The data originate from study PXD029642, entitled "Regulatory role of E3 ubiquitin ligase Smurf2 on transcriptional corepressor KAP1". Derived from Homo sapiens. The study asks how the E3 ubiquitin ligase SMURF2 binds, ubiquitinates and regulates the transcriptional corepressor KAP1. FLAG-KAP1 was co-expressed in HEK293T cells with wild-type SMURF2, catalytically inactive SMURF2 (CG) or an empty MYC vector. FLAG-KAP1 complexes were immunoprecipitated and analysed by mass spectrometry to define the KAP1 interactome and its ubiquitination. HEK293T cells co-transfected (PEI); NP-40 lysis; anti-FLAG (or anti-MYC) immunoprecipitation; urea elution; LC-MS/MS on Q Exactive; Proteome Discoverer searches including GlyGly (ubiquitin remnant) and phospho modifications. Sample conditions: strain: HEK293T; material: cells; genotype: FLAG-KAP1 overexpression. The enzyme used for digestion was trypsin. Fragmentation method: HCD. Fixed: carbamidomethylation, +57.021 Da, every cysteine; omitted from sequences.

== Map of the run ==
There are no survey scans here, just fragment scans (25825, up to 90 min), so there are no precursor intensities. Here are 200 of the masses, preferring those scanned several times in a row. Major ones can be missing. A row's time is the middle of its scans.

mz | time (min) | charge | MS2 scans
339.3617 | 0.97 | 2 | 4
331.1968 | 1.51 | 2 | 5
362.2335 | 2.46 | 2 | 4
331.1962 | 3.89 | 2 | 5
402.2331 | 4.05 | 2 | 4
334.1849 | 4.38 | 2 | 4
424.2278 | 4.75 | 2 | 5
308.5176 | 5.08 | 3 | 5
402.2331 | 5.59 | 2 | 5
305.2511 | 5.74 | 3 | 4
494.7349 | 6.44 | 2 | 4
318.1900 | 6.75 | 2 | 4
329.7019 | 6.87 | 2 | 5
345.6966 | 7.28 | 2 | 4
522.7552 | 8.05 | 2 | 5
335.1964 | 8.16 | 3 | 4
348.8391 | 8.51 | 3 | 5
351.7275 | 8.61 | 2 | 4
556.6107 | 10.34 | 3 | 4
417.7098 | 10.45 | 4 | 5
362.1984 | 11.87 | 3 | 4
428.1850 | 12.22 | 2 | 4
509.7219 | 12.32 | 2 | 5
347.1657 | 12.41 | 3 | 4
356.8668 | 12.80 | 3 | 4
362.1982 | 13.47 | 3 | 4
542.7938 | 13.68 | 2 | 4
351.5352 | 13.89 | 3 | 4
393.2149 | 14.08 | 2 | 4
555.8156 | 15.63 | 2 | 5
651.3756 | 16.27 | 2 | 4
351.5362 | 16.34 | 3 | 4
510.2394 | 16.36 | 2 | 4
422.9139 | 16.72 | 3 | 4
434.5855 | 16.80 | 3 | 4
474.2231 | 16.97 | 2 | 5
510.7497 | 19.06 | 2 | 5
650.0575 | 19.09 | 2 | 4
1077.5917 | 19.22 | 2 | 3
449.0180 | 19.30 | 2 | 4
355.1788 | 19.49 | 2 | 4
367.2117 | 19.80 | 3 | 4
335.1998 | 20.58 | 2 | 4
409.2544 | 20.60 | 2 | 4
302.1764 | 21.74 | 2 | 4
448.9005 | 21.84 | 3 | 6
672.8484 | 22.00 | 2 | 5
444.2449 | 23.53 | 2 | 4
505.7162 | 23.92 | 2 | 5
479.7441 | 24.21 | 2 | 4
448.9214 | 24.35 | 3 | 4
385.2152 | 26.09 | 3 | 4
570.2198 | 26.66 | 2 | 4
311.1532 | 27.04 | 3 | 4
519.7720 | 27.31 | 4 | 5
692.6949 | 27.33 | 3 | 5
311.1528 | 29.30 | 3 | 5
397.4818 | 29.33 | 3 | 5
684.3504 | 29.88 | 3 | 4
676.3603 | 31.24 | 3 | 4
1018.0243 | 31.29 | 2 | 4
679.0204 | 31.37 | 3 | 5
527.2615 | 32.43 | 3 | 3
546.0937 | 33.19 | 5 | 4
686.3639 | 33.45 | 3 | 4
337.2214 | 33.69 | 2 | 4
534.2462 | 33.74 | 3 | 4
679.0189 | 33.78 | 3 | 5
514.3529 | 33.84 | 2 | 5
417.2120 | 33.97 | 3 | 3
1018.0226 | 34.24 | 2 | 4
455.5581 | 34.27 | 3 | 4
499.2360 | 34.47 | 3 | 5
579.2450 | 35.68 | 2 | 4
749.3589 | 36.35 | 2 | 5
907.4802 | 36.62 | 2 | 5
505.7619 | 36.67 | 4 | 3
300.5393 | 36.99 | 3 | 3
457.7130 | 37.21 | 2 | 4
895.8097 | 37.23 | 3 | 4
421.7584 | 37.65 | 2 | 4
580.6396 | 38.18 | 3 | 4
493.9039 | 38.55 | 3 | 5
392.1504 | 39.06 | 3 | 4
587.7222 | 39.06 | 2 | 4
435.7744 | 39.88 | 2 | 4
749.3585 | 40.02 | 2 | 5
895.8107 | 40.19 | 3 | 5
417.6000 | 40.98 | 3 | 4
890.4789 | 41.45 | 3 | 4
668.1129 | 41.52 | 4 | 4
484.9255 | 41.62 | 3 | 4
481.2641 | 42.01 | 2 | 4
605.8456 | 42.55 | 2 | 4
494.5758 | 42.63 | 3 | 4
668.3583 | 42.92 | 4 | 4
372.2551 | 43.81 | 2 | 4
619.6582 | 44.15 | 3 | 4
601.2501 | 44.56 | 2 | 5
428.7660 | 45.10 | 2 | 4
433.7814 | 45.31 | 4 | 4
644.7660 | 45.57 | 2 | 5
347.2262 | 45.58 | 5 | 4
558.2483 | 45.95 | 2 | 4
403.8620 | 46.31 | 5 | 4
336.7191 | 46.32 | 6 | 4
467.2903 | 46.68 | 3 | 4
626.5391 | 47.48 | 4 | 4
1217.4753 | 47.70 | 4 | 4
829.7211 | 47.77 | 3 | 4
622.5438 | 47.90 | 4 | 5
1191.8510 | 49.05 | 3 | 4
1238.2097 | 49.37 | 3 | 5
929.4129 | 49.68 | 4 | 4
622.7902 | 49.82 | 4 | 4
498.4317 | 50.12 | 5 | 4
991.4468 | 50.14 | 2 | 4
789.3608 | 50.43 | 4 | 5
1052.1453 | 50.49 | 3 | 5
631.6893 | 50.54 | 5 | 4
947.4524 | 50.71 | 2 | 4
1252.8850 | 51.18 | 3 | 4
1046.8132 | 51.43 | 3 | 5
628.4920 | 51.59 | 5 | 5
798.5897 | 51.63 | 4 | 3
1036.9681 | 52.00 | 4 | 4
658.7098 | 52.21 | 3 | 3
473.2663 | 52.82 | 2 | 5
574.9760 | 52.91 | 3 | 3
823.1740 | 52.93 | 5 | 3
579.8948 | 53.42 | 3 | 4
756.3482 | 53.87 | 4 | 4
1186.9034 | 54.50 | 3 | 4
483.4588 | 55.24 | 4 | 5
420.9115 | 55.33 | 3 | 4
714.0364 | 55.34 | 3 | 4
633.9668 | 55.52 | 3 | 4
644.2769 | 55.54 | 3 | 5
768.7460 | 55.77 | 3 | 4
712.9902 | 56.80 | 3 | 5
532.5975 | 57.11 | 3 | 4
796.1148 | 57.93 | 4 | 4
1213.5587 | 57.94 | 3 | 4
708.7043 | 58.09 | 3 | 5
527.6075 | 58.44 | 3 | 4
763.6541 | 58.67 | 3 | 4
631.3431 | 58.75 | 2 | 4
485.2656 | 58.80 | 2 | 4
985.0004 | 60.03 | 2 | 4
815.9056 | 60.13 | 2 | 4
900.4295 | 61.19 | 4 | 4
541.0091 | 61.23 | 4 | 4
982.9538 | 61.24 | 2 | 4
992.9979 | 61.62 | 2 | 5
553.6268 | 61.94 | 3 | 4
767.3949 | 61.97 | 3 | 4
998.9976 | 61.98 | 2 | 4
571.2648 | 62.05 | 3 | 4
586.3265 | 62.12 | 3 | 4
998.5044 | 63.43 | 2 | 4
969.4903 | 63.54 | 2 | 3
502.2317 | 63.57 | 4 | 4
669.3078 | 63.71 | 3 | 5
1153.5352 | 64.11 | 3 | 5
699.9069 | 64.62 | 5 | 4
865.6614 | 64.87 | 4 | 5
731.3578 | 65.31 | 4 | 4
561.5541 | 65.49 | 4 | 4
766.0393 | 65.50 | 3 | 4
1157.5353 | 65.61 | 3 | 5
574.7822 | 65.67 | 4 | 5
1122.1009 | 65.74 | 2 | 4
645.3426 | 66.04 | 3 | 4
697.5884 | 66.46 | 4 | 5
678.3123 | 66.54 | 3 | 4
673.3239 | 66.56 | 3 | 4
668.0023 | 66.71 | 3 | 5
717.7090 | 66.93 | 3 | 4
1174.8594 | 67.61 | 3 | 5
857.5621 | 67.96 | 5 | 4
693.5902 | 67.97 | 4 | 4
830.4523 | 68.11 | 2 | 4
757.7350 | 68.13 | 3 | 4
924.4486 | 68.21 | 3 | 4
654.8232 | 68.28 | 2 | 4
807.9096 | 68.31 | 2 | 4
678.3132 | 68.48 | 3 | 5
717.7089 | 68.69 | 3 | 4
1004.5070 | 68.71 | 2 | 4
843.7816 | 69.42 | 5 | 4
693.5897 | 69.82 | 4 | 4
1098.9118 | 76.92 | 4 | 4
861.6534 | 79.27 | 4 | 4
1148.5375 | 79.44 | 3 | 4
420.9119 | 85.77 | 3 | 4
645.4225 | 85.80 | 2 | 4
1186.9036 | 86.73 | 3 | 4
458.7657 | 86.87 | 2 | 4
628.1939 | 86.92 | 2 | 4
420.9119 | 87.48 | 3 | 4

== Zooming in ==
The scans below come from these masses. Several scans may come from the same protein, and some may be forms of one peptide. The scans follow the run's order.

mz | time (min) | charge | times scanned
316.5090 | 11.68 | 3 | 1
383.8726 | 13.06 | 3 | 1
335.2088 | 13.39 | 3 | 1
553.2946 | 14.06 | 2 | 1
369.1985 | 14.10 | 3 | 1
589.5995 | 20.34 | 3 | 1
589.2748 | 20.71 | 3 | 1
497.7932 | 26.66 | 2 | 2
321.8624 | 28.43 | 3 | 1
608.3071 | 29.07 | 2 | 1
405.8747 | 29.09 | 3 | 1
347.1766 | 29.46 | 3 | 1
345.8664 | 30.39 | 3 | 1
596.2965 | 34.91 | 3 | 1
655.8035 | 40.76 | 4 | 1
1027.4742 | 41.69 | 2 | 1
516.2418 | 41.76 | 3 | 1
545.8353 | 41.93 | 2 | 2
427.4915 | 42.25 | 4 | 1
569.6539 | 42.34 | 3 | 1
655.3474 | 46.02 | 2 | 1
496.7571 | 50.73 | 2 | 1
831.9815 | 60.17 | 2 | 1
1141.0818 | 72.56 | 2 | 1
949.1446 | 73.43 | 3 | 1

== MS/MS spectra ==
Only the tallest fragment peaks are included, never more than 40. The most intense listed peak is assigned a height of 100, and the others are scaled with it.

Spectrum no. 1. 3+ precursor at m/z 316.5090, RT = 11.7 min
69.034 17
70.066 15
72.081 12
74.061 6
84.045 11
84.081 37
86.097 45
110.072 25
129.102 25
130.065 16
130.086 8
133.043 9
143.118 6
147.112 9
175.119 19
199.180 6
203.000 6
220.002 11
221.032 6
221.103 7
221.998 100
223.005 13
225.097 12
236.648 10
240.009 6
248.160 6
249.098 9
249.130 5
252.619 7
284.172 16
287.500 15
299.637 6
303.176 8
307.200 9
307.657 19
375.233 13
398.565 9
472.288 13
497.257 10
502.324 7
Sequence: SHLIGHQR
Posterior probability: 0.95
From: Zinc finger protein 300 (ZNF300, Q96RE9) (or a close relative)
Explained peaks: 84.045 (imm. Q-NH3); 86.097 (imm. L/I); 110.072 (imm. H); 175.119 (y1); 225.097 (b2); 249.130 (y4++); 287.500 (y7+++); 303.176 (y2); 497.257 (y4)

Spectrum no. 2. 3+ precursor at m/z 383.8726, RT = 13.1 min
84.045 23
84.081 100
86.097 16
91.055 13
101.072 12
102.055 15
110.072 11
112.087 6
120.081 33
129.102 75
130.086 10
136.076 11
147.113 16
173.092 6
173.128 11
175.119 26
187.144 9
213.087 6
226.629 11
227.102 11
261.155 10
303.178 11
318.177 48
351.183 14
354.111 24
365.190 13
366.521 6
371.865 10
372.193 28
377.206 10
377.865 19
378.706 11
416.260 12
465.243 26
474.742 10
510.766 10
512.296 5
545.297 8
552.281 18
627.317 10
Sequence: KKPDQSFGGGK picked at isotope +1
Posterior probability: 0.99
From: Zinc finger protein 300 (ZNF300, Q96RE9)
Explained peaks: 84.045 (imm. Q-NH3); 84.081 (imm. K-NH3); 101.072 (imm. Q); 120.081 (imm. F); 129.102 (b2++); 130.086 (y1-NH3); 147.113 (y1); 226.629 (b4-NH3++); 261.155 (y3); 318.177 (y4); 377.865 (prec-NH3+++); 465.243 (y5); 552.281 (y6)

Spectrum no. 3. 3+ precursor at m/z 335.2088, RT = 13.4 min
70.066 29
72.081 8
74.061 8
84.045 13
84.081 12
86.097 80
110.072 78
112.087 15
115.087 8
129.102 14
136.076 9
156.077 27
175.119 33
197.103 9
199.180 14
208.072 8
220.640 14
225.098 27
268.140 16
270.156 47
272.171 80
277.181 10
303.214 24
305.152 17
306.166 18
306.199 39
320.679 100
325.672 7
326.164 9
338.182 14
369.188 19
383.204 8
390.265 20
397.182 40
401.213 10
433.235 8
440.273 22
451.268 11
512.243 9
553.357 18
Sequence: SHLIIHKR
Posterior probability: 0.99
From: Zinc finger protein 300 (ZNF300, Q96RE9)
Explained peaks: 84.081 (imm. K-NH3); 86.097 (imm. L/I); 110.072 (imm. H); 112.087 (imm. R-NH3); 175.119 (y1); 197.103 (a2); 220.640 (y3++); 225.098 (b2); 277.181 (y4++); 303.214 (y2); 306.199 (y7+++); 338.182 (b3); 390.265 (y6++); 440.273 (y3); 451.268 (b4); 553.357 (y4)

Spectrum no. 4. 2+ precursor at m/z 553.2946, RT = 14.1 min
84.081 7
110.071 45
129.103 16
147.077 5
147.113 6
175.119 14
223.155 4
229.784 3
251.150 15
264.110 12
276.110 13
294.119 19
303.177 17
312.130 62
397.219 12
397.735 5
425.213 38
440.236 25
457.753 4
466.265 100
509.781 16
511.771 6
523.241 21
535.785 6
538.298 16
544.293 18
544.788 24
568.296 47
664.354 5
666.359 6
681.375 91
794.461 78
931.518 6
Sequence: SSHLLQHQR
Posterior probability: 0.90
Other possibilities: SSHLIQHQR, probability 0.10
I/L variants: identical fragment masses.
From: Zinc finger protein 250 (ZNF250, P15622) (or a close relative)
Explained peaks, assuming the first: 110.071 (imm. H); 147.077 (a2); 175.119 (y1); 223.155 (int(HL-CO)); 251.150 (int(HL)); 294.119 (b3-H2O); 303.177 (y2); 312.130 (b3); 397.219 (a4); 397.735 (y6++); 425.213 (b4); 440.236 (y3); 457.753 (y7-NH3++); 466.265 (y7++); 509.781 (y8++); 538.298 (b5); 544.293 (prec-H2O++); 544.788 (prec-NH3++); 568.296 (y4); 664.354 (y5-NH3); 666.359 (b6); 681.375 (y5); 794.461 (y6); 931.518 (y7)

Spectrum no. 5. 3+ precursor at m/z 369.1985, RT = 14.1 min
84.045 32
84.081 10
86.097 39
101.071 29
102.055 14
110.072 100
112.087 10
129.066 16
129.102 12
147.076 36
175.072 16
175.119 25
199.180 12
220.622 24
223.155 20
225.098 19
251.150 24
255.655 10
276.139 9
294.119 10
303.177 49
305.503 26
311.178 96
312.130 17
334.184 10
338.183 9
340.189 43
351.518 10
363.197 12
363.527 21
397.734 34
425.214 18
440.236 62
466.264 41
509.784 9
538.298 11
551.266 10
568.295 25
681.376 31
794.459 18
Same neutral mass as scan 4, at another charge and at about the same time. Recurring here: scan 4's y2, y3, y4, y5, y6, y6++, y7++ and y8++.
Sequence: SSHLLQHQR
Posterior probability: 0.90
Other possibilities: SSHLIQHQR, probability 0.10
I/L variants: identical fragment masses.
From: Zinc finger protein 250 (ZNF250, P15622) (or a close relative)
Explained peaks, assuming the first: 84.045 (imm. Q-NH3); 86.097 (imm. L/I); 101.071 (imm. Q); 110.072 (imm. H); 112.087 (imm. R-NH3); 147.076 (a2); 175.072 (b2); 175.119 (y1); 220.622 (y3++); 223.155 (int(HL-CO)); 225.098 (int(SH)); 251.150 (int(HL)); 276.139 (y4-NH3++); 294.119 (b3-H2O); 303.177 (y2); 311.178 (y7+++); 312.130 (b3); 338.183 (int(SHL)); 340.189 (y8+++); 363.197 (prec-H2O+++); 363.527 (prec-NH3+++); 397.734 (y6++); 425.214 (b4); 440.236 (y3); 466.264 (y7++); 509.784 (y8++); 538.298 (b5); 551.266 (y4-NH3); 568.295 (y4); 681.376 (y5); 794.459 (y6)

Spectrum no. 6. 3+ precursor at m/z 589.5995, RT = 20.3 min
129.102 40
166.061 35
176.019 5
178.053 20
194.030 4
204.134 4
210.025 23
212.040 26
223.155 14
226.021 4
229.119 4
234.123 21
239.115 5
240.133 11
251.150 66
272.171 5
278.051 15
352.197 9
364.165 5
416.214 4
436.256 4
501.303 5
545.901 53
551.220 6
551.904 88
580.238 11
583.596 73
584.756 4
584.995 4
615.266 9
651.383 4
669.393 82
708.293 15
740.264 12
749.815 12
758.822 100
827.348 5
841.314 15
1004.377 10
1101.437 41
Sequence: IHTGEKPYTCSECGK
Posterior probability: 0.98
From: Zinc finger protein 250 (ZNF250, P15622) (or a close relative)
Explained peaks: 129.102 (y1-H2O); 204.134 (y2); 223.155 (a2); 239.115 (int(HT)); 251.150 (b2); 352.197 (b3); 364.165 (y3); 416.214 (int(TGEK)); 551.220 (y9++); 551.904 (y14+++); 580.238 (y5); 583.596 (prec-H2O+++); 615.266 (y10++); 708.293 (y12++); 740.264 (y6); 749.815 (y13-H2O++); 758.822 (y13++); 827.348 (y14++); 841.314 (y7); 1004.377 (y8); 1101.437 (y9)

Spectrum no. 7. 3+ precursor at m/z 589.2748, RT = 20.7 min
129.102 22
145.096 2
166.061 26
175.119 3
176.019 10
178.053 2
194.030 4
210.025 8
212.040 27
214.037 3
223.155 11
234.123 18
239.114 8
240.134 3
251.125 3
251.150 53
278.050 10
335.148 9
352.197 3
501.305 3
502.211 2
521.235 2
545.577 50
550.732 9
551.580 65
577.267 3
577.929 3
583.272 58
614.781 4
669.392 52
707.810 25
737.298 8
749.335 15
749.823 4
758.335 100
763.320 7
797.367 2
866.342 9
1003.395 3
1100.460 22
Sequence: IHTGEKPHECLECR
Posterior probability: 0.99
From: Zinc finger protein 250 (ZNF250, P15622)
Explained peaks: 175.119 (y1); 223.155 (a2); 239.114 (int(HT)); 251.150 (b2); 335.148 (y2); 352.197 (b3); 502.211 (y7++); 550.732 (y8++); 551.580 (y13+++); 577.267 (y4); 583.272 (prec-H2O+++); 614.781 (y9++); 707.810 (y11++); 737.298 (y5); 749.335 (y12-H2O++); 749.823 (y12-NH3++); 758.335 (y12++); 866.342 (y6); 1003.395 (y7); 1100.460 (y8)

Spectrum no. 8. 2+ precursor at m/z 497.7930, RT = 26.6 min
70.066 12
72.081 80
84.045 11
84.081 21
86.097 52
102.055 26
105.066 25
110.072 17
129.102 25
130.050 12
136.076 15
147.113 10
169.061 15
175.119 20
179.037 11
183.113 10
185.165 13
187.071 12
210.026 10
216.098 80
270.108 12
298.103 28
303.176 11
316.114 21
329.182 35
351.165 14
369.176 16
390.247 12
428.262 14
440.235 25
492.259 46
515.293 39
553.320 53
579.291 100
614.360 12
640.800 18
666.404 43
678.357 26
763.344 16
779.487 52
Sequence: SQLIIHQR
Posterior probability: 0.85
Other possibilities: SQLLLHQR, probability 0.05; SQLILHQR, probability 0.05
I/L variants: identical fragment masses.
From: Zinc finger protein 300 (ZNF300, Q96RE9) (or a close relative)
Explained peaks, assuming the first: 84.045 (imm. Q-NH3); 86.097 (imm. L/I); 110.072 (imm. H); 175.119 (y1); 216.098 (b2); 303.176 (y2); 329.182 (b3); 390.247 (y6++); 440.235 (y3); 553.320 (y4); 666.404 (y5); 779.487 (y6)

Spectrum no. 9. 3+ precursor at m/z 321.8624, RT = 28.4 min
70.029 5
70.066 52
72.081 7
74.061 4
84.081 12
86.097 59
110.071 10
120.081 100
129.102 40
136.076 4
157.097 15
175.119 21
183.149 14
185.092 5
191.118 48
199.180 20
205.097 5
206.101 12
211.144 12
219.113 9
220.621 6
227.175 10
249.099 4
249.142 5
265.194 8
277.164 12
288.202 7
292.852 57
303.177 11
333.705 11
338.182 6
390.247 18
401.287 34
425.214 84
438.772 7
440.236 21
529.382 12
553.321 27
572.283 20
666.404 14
Sequence: SPLIIHQR
Posterior probability: 0.99
From: Zinc finger protein 300 (ZNF300, Q96RE9) (or a close relative)
Explained peaks: 70.066 (imm. P); 86.097 (imm. L/I); 110.071 (imm. H); 157.097 (a2); 175.119 (y1); 185.092 (b2); 220.621 (y3++); 277.164 (y4++); 292.852 (y7+++); 303.177 (y2); 333.705 (y5++); 390.247 (y6++); 438.772 (y7++); 440.236 (y3); 553.321 (y4); 666.404 (y5)

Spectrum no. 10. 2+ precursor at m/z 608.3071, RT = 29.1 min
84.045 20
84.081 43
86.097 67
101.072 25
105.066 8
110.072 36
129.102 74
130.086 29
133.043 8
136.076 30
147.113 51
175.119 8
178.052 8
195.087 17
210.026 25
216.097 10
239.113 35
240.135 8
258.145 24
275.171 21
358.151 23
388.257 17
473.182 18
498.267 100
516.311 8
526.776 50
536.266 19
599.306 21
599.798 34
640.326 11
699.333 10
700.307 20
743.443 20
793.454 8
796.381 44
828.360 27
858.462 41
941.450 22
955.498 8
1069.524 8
Sequence: YGHDNLQLQK
Posterior probability: 0.99
From: Zinc finger protein 100 (ZNF100, Q8IYN0)
Explained peaks: 84.045 (imm. Q-NH3); 84.081 (imm. K-NH3); 86.097 (imm. L/I); 101.072 (imm. Q); 110.072 (imm. H); 129.102 (y1-H2O); 130.086 (y1-NH3); 136.076 (imm. Y); 147.113 (y1); 195.087 (int(GH)); 258.145 (y2-NH3); 275.171 (y2); 358.151 (b3); 388.257 (y3); 473.182 (b4); 498.267 (y8++); 516.311 (y4); 526.776 (y9++); 599.306 (prec-H2O++); 599.798 (prec-NH3++); 700.307 (b6); 743.443 (y6); 828.360 (b7); 858.462 (y7); 941.450 (b8); 1069.524 (b9)

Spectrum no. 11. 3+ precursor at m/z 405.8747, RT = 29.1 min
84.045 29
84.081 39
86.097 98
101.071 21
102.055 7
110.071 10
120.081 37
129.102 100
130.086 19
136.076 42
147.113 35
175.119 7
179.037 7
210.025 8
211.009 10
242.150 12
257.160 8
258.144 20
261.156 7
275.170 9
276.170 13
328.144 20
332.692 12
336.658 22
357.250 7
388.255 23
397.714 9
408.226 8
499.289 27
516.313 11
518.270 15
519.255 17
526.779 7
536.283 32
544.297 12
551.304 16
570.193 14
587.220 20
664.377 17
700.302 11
Same neutral mass as scan 10, at another charge and at about the same time. The peaks in common include scan 10's b6, y1, y2, y3, y4 and y9++.
Sequence: YGHDNLQLQK
Posterior probability: 0.99
From: Zinc finger protein 100 (ZNF100, Q8IYN0)
Explained peaks: 84.045 (imm. Q-NH3); 84.081 (imm. K-NH3); 86.097 (imm. L/I); 101.071 (imm. Q); 110.071 (imm. H); 129.102 (y1-H2O); 130.086 (y1-NH3); 136.076 (imm. Y); 147.113 (y1); 242.150 (int(LQ)); 257.160 (y2-H2O); 258.144 (y2-NH3); 275.170 (y2); 388.255 (y3); 499.289 (y4-NH3); 516.313 (y4); 526.779 (y9++); 570.193 (b5-NH3); 587.220 (b5); 700.302 (b6)

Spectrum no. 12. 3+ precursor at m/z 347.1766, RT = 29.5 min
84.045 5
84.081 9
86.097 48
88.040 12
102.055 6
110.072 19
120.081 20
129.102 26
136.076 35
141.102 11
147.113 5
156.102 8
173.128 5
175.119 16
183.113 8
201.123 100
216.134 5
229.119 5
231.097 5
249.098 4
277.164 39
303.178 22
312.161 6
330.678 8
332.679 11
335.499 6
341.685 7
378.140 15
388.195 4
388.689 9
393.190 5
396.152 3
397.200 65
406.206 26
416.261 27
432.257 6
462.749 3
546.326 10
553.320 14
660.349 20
Sequence: DIEEHLQR
Posterior probability: 0.99
From: E3 ubiquitin-protein ligase CHIP (STUB1, Q9UNE7)
Explained peaks: 84.045 (imm. E-H2O); 86.097 (imm. L/I); 88.040 (a1); 102.055 (imm. E); 110.072 (imm. H); 175.119 (y1); 201.123 (a2); 229.119 (b2); 277.164 (y4++); 303.178 (y2); 332.679 (y5-H2O++); 341.685 (y5++); 378.140 (int(EEH-H2O)); 396.152 (int(EEH)); 397.200 (y6-H2O++); 406.206 (y6++); 416.261 (y3); 462.749 (y7++); 553.320 (y4)

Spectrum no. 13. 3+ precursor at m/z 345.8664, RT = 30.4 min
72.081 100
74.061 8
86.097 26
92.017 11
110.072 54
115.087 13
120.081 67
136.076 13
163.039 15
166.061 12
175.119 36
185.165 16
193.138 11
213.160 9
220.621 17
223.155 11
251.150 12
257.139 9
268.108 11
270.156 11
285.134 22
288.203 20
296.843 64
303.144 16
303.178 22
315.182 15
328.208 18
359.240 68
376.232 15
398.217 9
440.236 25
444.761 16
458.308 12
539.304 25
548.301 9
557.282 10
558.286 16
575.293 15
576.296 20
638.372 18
Sequence: FHLVVHQR
Posterior probability: 0.99
From: Zinc finger protein 300 (ZNF300, Q96RE9)
Explained peaks: 72.081 (imm. V); 86.097 (imm. L/I); 110.072 (imm. H); 120.081 (imm. F); 175.119 (y1); 185.165 (int(LV-CO)); 213.160 (int(LV)); 220.621 (y3++); 223.155 (int(HL-CO)); 251.150 (int(HL)); 257.139 (a2); 270.156 (y4++); 285.134 (b2); 296.843 (y7+++); 303.178 (y2); 376.232 (y6++); 398.217 (b3); 440.236 (y3); 444.761 (y7++); 539.304 (y4); 638.372 (y5)

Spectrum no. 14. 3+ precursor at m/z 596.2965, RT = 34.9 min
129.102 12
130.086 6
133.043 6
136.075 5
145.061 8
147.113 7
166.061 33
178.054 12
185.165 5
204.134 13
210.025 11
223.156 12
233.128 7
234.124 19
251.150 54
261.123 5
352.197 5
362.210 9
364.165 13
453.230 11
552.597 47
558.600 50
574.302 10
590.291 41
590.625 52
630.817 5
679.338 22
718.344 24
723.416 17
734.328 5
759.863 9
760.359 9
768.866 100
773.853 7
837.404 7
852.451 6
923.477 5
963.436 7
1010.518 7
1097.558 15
Sequence: IHTGERPYVCPLCGK
Posterior probability: 0.99
From: Zinc finger protein 250 (ZNF250, P15622)
Explained peaks: 129.102 (y1-H2O); 130.086 (y1-NH3); 133.043 (imm. C(cam)); 136.075 (imm. Y); 147.113 (y1); 204.134 (y2); 223.156 (a2); 233.128 (int(PY-CO)); 251.150 (b2); 261.123 (int(PY)); 352.197 (b3); 364.165 (y3); 558.600 (y14+++); 574.302 (y5); 590.291 (prec-H2O+++); 590.625 (prec-NH3+++); 718.344 (y12++); 734.328 (y6); 759.863 (y13-H2O++); 760.359 (y13-NH3++); 768.866 (y13++); 837.404 (y14++)

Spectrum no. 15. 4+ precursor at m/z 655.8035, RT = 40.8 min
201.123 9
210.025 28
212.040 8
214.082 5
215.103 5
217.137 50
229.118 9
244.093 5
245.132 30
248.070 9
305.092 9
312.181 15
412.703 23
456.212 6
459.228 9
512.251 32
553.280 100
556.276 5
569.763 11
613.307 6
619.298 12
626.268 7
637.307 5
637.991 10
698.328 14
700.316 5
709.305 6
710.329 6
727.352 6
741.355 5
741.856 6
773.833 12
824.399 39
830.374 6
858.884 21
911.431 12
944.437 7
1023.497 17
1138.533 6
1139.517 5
Sequence: IDQENNETKQSFCLSPNSVDHR picked at isotope +2
Posterior probability: 0.80
From: Zinc finger protein 250 (ZNF250, P15622), if the peptide is right
Explained peaks: 201.123 (a2); 229.118 (b2); 312.181 (y2); 412.703 (y7++); 456.212 (y8++); 613.307 (y5); 709.305 (b12-NH3++); 710.329 (y6-NH3); 727.352 (y6); 824.399 (y7); 911.431 (y8); 944.437 (y16-NH3++)

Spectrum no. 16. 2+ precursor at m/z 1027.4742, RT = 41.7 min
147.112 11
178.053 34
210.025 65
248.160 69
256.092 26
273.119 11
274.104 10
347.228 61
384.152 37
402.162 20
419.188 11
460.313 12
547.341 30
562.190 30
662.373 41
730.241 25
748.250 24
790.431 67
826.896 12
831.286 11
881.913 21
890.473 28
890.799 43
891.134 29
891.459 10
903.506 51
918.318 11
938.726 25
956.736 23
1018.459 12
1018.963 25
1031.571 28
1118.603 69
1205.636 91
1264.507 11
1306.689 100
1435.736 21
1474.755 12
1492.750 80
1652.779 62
Sequence: DGTQCGETSSQIQDSIVTK
Posterior probability: 0.99
From: Zinc finger protein 443 (ZNF443, Q9Y2A4) (or a close relative)
Explained peaks: 147.112 (y1); 248.160 (y2); 256.092 (b3-H2O); 274.104 (b3); 347.228 (y3); 384.152 (b4-H2O); 402.162 (b4); 460.313 (y4); 547.341 (y5); 562.190 (b5); 662.373 (y6); 730.241 (b7-H2O); 748.250 (b7); 790.431 (y7); 826.896 (y15++); 831.286 (b8-H2O); 881.913 (y16-H2O++); 903.506 (y8); 918.318 (b9-H2O); 1018.459 (prec-H2O++); 1018.963 (prec-NH3++); 1031.571 (y9); 1118.603 (y10); 1205.636 (y11); 1264.507 (b12); 1306.689 (y12); 1435.736 (y13); 1492.750 (y14); 1652.779 (y15)

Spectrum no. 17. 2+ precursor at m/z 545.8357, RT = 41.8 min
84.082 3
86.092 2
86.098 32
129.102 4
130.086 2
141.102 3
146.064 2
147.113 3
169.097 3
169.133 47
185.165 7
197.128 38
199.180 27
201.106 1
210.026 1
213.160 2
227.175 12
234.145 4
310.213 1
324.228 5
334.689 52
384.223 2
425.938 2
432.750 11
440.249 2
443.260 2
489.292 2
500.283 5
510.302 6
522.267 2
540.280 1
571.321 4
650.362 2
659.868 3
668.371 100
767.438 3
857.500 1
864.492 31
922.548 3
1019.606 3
Sequence: LLPVPAGPQAK
Posterior probability: 0.99
From: a variant or close relative of Zinc finger protein 250 (ZNF250, P15622)
Explained peaks: 86.098 (imm. L/I); 129.102 (y1-H2O); 130.086 (y1-NH3); 141.102 (int(PA-CO)); 147.113 (y1); 169.097 (int(PA)); 169.133 (int(PV-CO)); 197.128 (int(PV)); 199.180 (a2); 227.175 (b2); 310.213 (int(LPV)); 324.228 (b3); 334.689 (y7++); 384.223 (y8++); 432.750 (y9++); 443.260 (y4); 489.292 (y10++); 500.283 (y5); 522.267 (int(PAGPQA)); 571.321 (y6); 668.371 (y7); 767.438 (y8); 864.492 (y9)

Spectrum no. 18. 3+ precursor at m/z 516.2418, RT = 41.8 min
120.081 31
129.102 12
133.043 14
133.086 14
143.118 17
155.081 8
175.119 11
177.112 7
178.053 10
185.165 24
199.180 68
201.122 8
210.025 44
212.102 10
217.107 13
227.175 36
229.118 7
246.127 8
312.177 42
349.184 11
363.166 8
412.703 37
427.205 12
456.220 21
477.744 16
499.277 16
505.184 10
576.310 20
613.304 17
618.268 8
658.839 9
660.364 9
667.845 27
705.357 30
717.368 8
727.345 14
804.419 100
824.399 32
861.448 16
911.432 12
Sequence: QSFCLSPNSVDHR
Posterior probability: 0.99
From: Zinc finger protein 250 (ZNF250, P15622)
Explained peaks: 120.081 (imm. F); 133.043 (imm. C(cam)); 175.119 (y1); 312.177 (y2); 363.166 (b3); 412.703 (y7++); 427.205 (y3); 456.220 (y8++); 505.184 (b4-H2O); 613.304 (y5); 618.268 (b5-H2O); 727.345 (y6); 824.399 (y7); 911.432 (y8)

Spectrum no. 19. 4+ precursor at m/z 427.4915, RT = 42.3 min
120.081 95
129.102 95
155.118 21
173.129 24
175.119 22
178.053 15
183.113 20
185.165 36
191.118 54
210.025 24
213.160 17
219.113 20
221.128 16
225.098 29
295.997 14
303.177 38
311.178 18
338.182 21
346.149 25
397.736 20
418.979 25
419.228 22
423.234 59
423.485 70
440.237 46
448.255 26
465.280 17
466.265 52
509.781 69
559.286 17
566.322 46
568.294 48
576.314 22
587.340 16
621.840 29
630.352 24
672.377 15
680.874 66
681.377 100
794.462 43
Sequence: KAFTQLSHLIQHQR
Posterior probability: 0.99
From: Zinc finger protein 250 (ZNF250, P15622)
Explained peaks: 120.081 (imm. F); 175.119 (y1); 183.113 (b2-NH3); 191.118 (int(AF-CO)); 219.113 (int(AF)); 225.098 (int(SH)); 303.177 (y2); 311.178 (y7+++); 338.182 (int(LSH)); 397.736 (y6++); 423.234 (prec-NH3++++); 423.485 (prec-NH3++++ M+1); 440.237 (y3); 448.255 (b4); 466.265 (y7++); 509.781 (y8++); 559.286 (b5-NH3); 566.322 (y9++); 568.294 (y4); 576.314 (b5); 621.840 (y10-NH3++); 630.352 (y10++); 672.377 (b6-NH3); 680.874 (y11++); 681.377 (y5); 794.462 (y6)

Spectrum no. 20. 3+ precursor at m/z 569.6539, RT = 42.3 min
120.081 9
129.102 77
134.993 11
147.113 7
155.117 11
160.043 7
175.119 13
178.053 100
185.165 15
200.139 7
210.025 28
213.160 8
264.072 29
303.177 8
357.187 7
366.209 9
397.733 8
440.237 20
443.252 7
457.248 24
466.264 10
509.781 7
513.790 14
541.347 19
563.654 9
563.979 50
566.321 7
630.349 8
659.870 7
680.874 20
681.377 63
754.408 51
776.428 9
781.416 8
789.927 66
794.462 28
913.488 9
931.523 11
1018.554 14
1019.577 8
The same neutral mass as scan 19, in a different charge state and at about the same time. Shared peaks include scan 19's y5, y6, y6++, y7++, y8++, y9++, y10++ and y11++.
Sequence: KAFTQLSHLIQHQR
Posterior probability: 0.99
From: Zinc finger protein 250 (ZNF250, P15622)
Explained peaks: 120.081 (imm. F); 175.119 (y1); 200.139 (b2); 303.177 (y2); 397.733 (y6++); 440.237 (y3); 457.248 (b8++); 466.264 (y7++); 509.781 (y8++); 513.790 (b9++); 563.654 (prec-H2O+++); 563.979 (prec-NH3+++); 566.321 (y9++); 630.349 (y10++); 680.874 (y11++); 681.377 (y5); 754.408 (y12++); 776.428 (b7); 781.416 (y13-NH3++); 789.927 (y13++); 794.462 (y6); 913.488 (b8); 931.523 (y7); 1018.554 (y8)

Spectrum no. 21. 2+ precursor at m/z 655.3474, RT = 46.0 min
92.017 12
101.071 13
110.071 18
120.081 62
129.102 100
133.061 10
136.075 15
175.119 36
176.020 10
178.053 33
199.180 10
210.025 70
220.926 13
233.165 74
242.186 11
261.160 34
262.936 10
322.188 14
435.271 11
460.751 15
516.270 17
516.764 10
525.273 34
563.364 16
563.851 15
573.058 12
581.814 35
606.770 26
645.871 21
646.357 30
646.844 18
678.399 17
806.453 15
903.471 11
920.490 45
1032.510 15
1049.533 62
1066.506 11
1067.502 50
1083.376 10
Sequence: FLENQDKLFR
Posterior probability: 0.99
From: Zinc finger protein 300 (ZNF300, Q96RE9)
Explained peaks: 101.071 (imm. Q); 120.081 (imm. F); 175.119 (y1); 233.165 (a2); 242.186 (int(KL)); 261.160 (b2); 322.188 (y2); 435.271 (y3); 460.751 (y7++); 516.270 (y8-H2O++); 516.764 (y8-NH3++); 525.273 (y8++); 563.364 (y4); 581.814 (y9++); 678.399 (y5); 806.453 (y6); 903.471 (y7-NH3); 920.490 (y7); 1032.510 (y8-NH3); 1049.533 (y8)

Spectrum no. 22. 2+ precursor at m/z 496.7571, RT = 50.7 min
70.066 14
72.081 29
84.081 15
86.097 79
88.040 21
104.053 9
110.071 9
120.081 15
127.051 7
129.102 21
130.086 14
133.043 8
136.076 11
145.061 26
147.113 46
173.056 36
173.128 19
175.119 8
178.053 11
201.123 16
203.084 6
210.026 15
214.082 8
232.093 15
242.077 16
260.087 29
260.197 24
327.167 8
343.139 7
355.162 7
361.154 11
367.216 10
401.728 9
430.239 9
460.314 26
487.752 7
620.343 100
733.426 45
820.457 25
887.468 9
Sequence: DGSLCSILK
Posterior probability: 0.99
From: Zinc finger protein 300 (ZNF300, Q96RE9)
Explained peaks: 84.081 (imm. K-NH3); 86.097 (imm. L/I); 88.040 (a1); 129.102 (y1-H2O); 130.086 (y1-NH3); 133.043 (imm. C(cam)); 145.061 (a2); 147.113 (y1); 173.056 (b2); 173.128 (int(SL-CO)); 201.123 (int(SL)); 232.093 (a3); 242.077 (b3-H2O); 260.087 (b3); 260.197 (y2); 355.162 (b4-H2O); 361.154 (int(SLC)); 367.216 (y6++); 401.728 (y7-H2O++); 430.239 (y8-H2O++); 460.314 (y4); 487.752 (prec-H2O++); 620.343 (y5); 733.426 (y6); 820.457 (y7)

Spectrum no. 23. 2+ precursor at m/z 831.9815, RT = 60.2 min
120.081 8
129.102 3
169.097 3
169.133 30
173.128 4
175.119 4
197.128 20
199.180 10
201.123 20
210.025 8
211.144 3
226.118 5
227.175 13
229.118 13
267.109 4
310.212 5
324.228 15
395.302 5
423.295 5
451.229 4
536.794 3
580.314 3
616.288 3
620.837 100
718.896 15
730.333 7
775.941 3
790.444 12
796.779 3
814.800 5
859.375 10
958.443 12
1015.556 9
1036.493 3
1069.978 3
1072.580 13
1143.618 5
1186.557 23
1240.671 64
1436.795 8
Sequence: LLPVPAGPQPLSFQAK
Posterior probability: 0.99
From: Zinc finger protein 250 (ZNF250, P15622)
Explained peaks: 120.081 (imm. F); 129.102 (y1-H2O); 169.097 (int(PA)); 169.133 (int(PV-CO)); 197.128 (int(PV)); 199.180 (a2); 201.123 (y2-NH3); 211.144 (int(LP)); 226.118 (int(PQ)); 227.175 (b2); 310.212 (int(LPV)); 324.228 (b3); 395.302 (a4); 423.295 (b4); 451.229 (int(PAGPQ)); 536.794 (y10++); 580.314 (y5); 620.837 (y12++); 718.896 (y14++); 790.444 (y7); 1015.556 (y9); 1072.580 (y10); 1143.618 (y11); 1240.671 (y12); 1436.795 (y14)

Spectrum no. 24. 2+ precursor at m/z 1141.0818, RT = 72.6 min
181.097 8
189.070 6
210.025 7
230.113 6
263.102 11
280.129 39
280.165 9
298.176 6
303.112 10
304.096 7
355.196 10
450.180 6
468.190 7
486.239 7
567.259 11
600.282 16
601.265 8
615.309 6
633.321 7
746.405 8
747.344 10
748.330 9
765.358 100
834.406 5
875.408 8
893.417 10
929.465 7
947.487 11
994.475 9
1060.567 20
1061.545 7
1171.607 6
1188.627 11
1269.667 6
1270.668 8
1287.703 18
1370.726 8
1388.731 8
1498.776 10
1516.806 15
Sequence: LLDFGSLSNLQVTQPTVGMNF
Posterior probability: 0.99
From: Small ribosomal subunit protein eS17 (RPS17, P08708)
Explained peaks: 189.070 (int(GM)); 230.113 (int(TQ)); 263.102 (y2-NH3); 280.129 (y2); 280.165 (int(PTV-H2O)); 298.176 (int(PTV)); 303.112 (int(GMN)); 355.196 (int(PTVG)); 450.180 (y4-H2O); 468.190 (y4); 486.239 (int(PTVGM)); 567.259 (y5); 600.282 (int(PTVGMN)); 615.309 (b6-H2O); 633.321 (b6); 746.405 (b7); 747.344 (y7-H2O); 748.330 (y7-NH3); 765.358 (y7); 875.408 (y8-H2O); 893.417 (y8); 929.465 (b9-H2O); 947.487 (b9); 994.475 (y9); 1060.567 (b10); 1171.607 (b11-NH3); 1188.627 (b11); 1269.667 (b12-H2O); 1270.668 (b12-NH3); 1287.703 (b12); 1370.726 (b13-H2O); 1388.731 (b13); 1498.776 (b14-H2O); 1516.806 (b14)

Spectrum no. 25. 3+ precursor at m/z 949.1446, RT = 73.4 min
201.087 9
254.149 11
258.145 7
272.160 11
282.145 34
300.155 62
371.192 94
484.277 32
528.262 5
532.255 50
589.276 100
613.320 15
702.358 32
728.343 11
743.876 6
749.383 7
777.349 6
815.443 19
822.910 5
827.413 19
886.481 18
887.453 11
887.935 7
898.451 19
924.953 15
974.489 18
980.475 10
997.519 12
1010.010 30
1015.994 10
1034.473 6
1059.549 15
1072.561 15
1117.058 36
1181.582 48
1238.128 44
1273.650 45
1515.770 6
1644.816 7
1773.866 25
Sequence: (ac)-ASVALEDVAVNFTREEWALLGPCQK
Posterior probability: 0.99
From: Zinc finger protein 443 (ZNF443, Q9Y2A4) (or a close relative)
Explained peaks: 201.087 (b2); 258.145 (y2-NH3); 272.160 (a3); 282.145 (b3-H2O); 300.155 (b3); 371.192 (b4); 484.277 (b5); 532.255 (y4); 589.276 (y5); 613.320 (b6); 702.358 (y6); 728.343 (b7); 743.876 (y12++); 749.383 (b14-H2O++); 815.443 (y7); 822.910 (b15++); 827.413 (b8); 886.481 (y8); 898.451 (b9); 924.953 (y15++); 974.489 (y16++); 980.475 (b17++); 997.519 (b10); 1010.010 (y17++); 1015.994 (b18++); 1059.549 (y18++); 1072.561 (y9); 1117.058 (y19++); 1181.582 (y20++); 1238.128 (y21++); 1273.650 (y22++); 1515.770 (b14); 1644.816 (b15); 1773.866 (b16)

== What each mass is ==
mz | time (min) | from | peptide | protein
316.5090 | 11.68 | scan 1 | SHLIGHQR | ZNF300 (or a close relative)
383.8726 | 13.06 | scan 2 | KKPDQSFGGGK picked at isotope +1 | ZNF300
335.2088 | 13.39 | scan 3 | SHLIIHKR | ZNF300
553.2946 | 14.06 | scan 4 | SSHLLQHQR | ZNF250 (or a close relative)
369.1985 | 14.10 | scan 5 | SSHLLQHQR | ZNF250 (or a close relative)
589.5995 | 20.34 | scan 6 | IHTGEKPYTCSECGK | ZNF250 (or a close relative)
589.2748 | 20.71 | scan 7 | IHTGEKPHECLECR | ZNF250
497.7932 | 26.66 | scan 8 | SQLIIHQR | ZNF300 (or a close relative)
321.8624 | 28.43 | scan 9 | SPLIIHQR | ZNF300 (or a close relative)
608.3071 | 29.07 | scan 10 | YGHDNLQLQK | ZNF100
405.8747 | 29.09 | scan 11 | YGHDNLQLQK | ZNF100
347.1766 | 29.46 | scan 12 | DIEEHLQR | STUB1
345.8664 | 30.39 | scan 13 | FHLVVHQR | ZNF300
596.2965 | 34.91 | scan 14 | IHTGERPYVCPLCGK | ZNF250
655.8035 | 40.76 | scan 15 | IDQENNETKQSFCLSPNSVDHR picked at isotope +2 (uncertain) | ZNF250, if the peptide is right
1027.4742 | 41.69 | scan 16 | DGTQCGETSSQIQDSIVTK | ZNF443 (or a close relative)
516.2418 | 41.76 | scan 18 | QSFCLSPNSVDHR | ZNF250
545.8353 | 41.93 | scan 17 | LLPVPAGPQAK | a variant or close relative of ZNF250
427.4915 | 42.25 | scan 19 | KAFTQLSHLIQHQR | ZNF250
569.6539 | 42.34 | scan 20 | KAFTQLSHLIQHQR | ZNF250
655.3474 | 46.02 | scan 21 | FLENQDKLFR | ZNF300
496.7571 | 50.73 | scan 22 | DGSLCSILK | ZNF300
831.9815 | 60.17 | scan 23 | LLPVPAGPQPLSFQAK | ZNF250
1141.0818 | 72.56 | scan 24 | LLDFGSLSNLQVTQPTVGMNF | RPS17
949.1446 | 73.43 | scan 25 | (ac)-ASVALEDVAVNFTREEWALLGPCQK | ZNF443 (or a close relative)

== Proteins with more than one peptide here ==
- Scans 1, 2, 3, 8, 9, 13, 21 and 22: 8 peptides of Zinc finger protein 300 (ZNF300, Q96RE9). These scans cover residues 118-126, 137-146, 210-220, 310-317, 366-373, 422-429, 478-485 and 506-513 of its 604 residues. 3 of the peptides could also come from a close relative.
- Scans 4, 5, 6, 7, 14, 17, 18, 19, 20 and 23: 8 peptides of Zinc finger protein 250 (ZNF250, P15622) or of its close relatives. Scan 15 may belong here too.
- Scans 16 and 25: 2 peptides of Zinc finger protein 443 (ZNF443, Q9Y2A4). These scans cover residues 2-26 and 76-94 of its 671 residues. Each could also come from a close relative.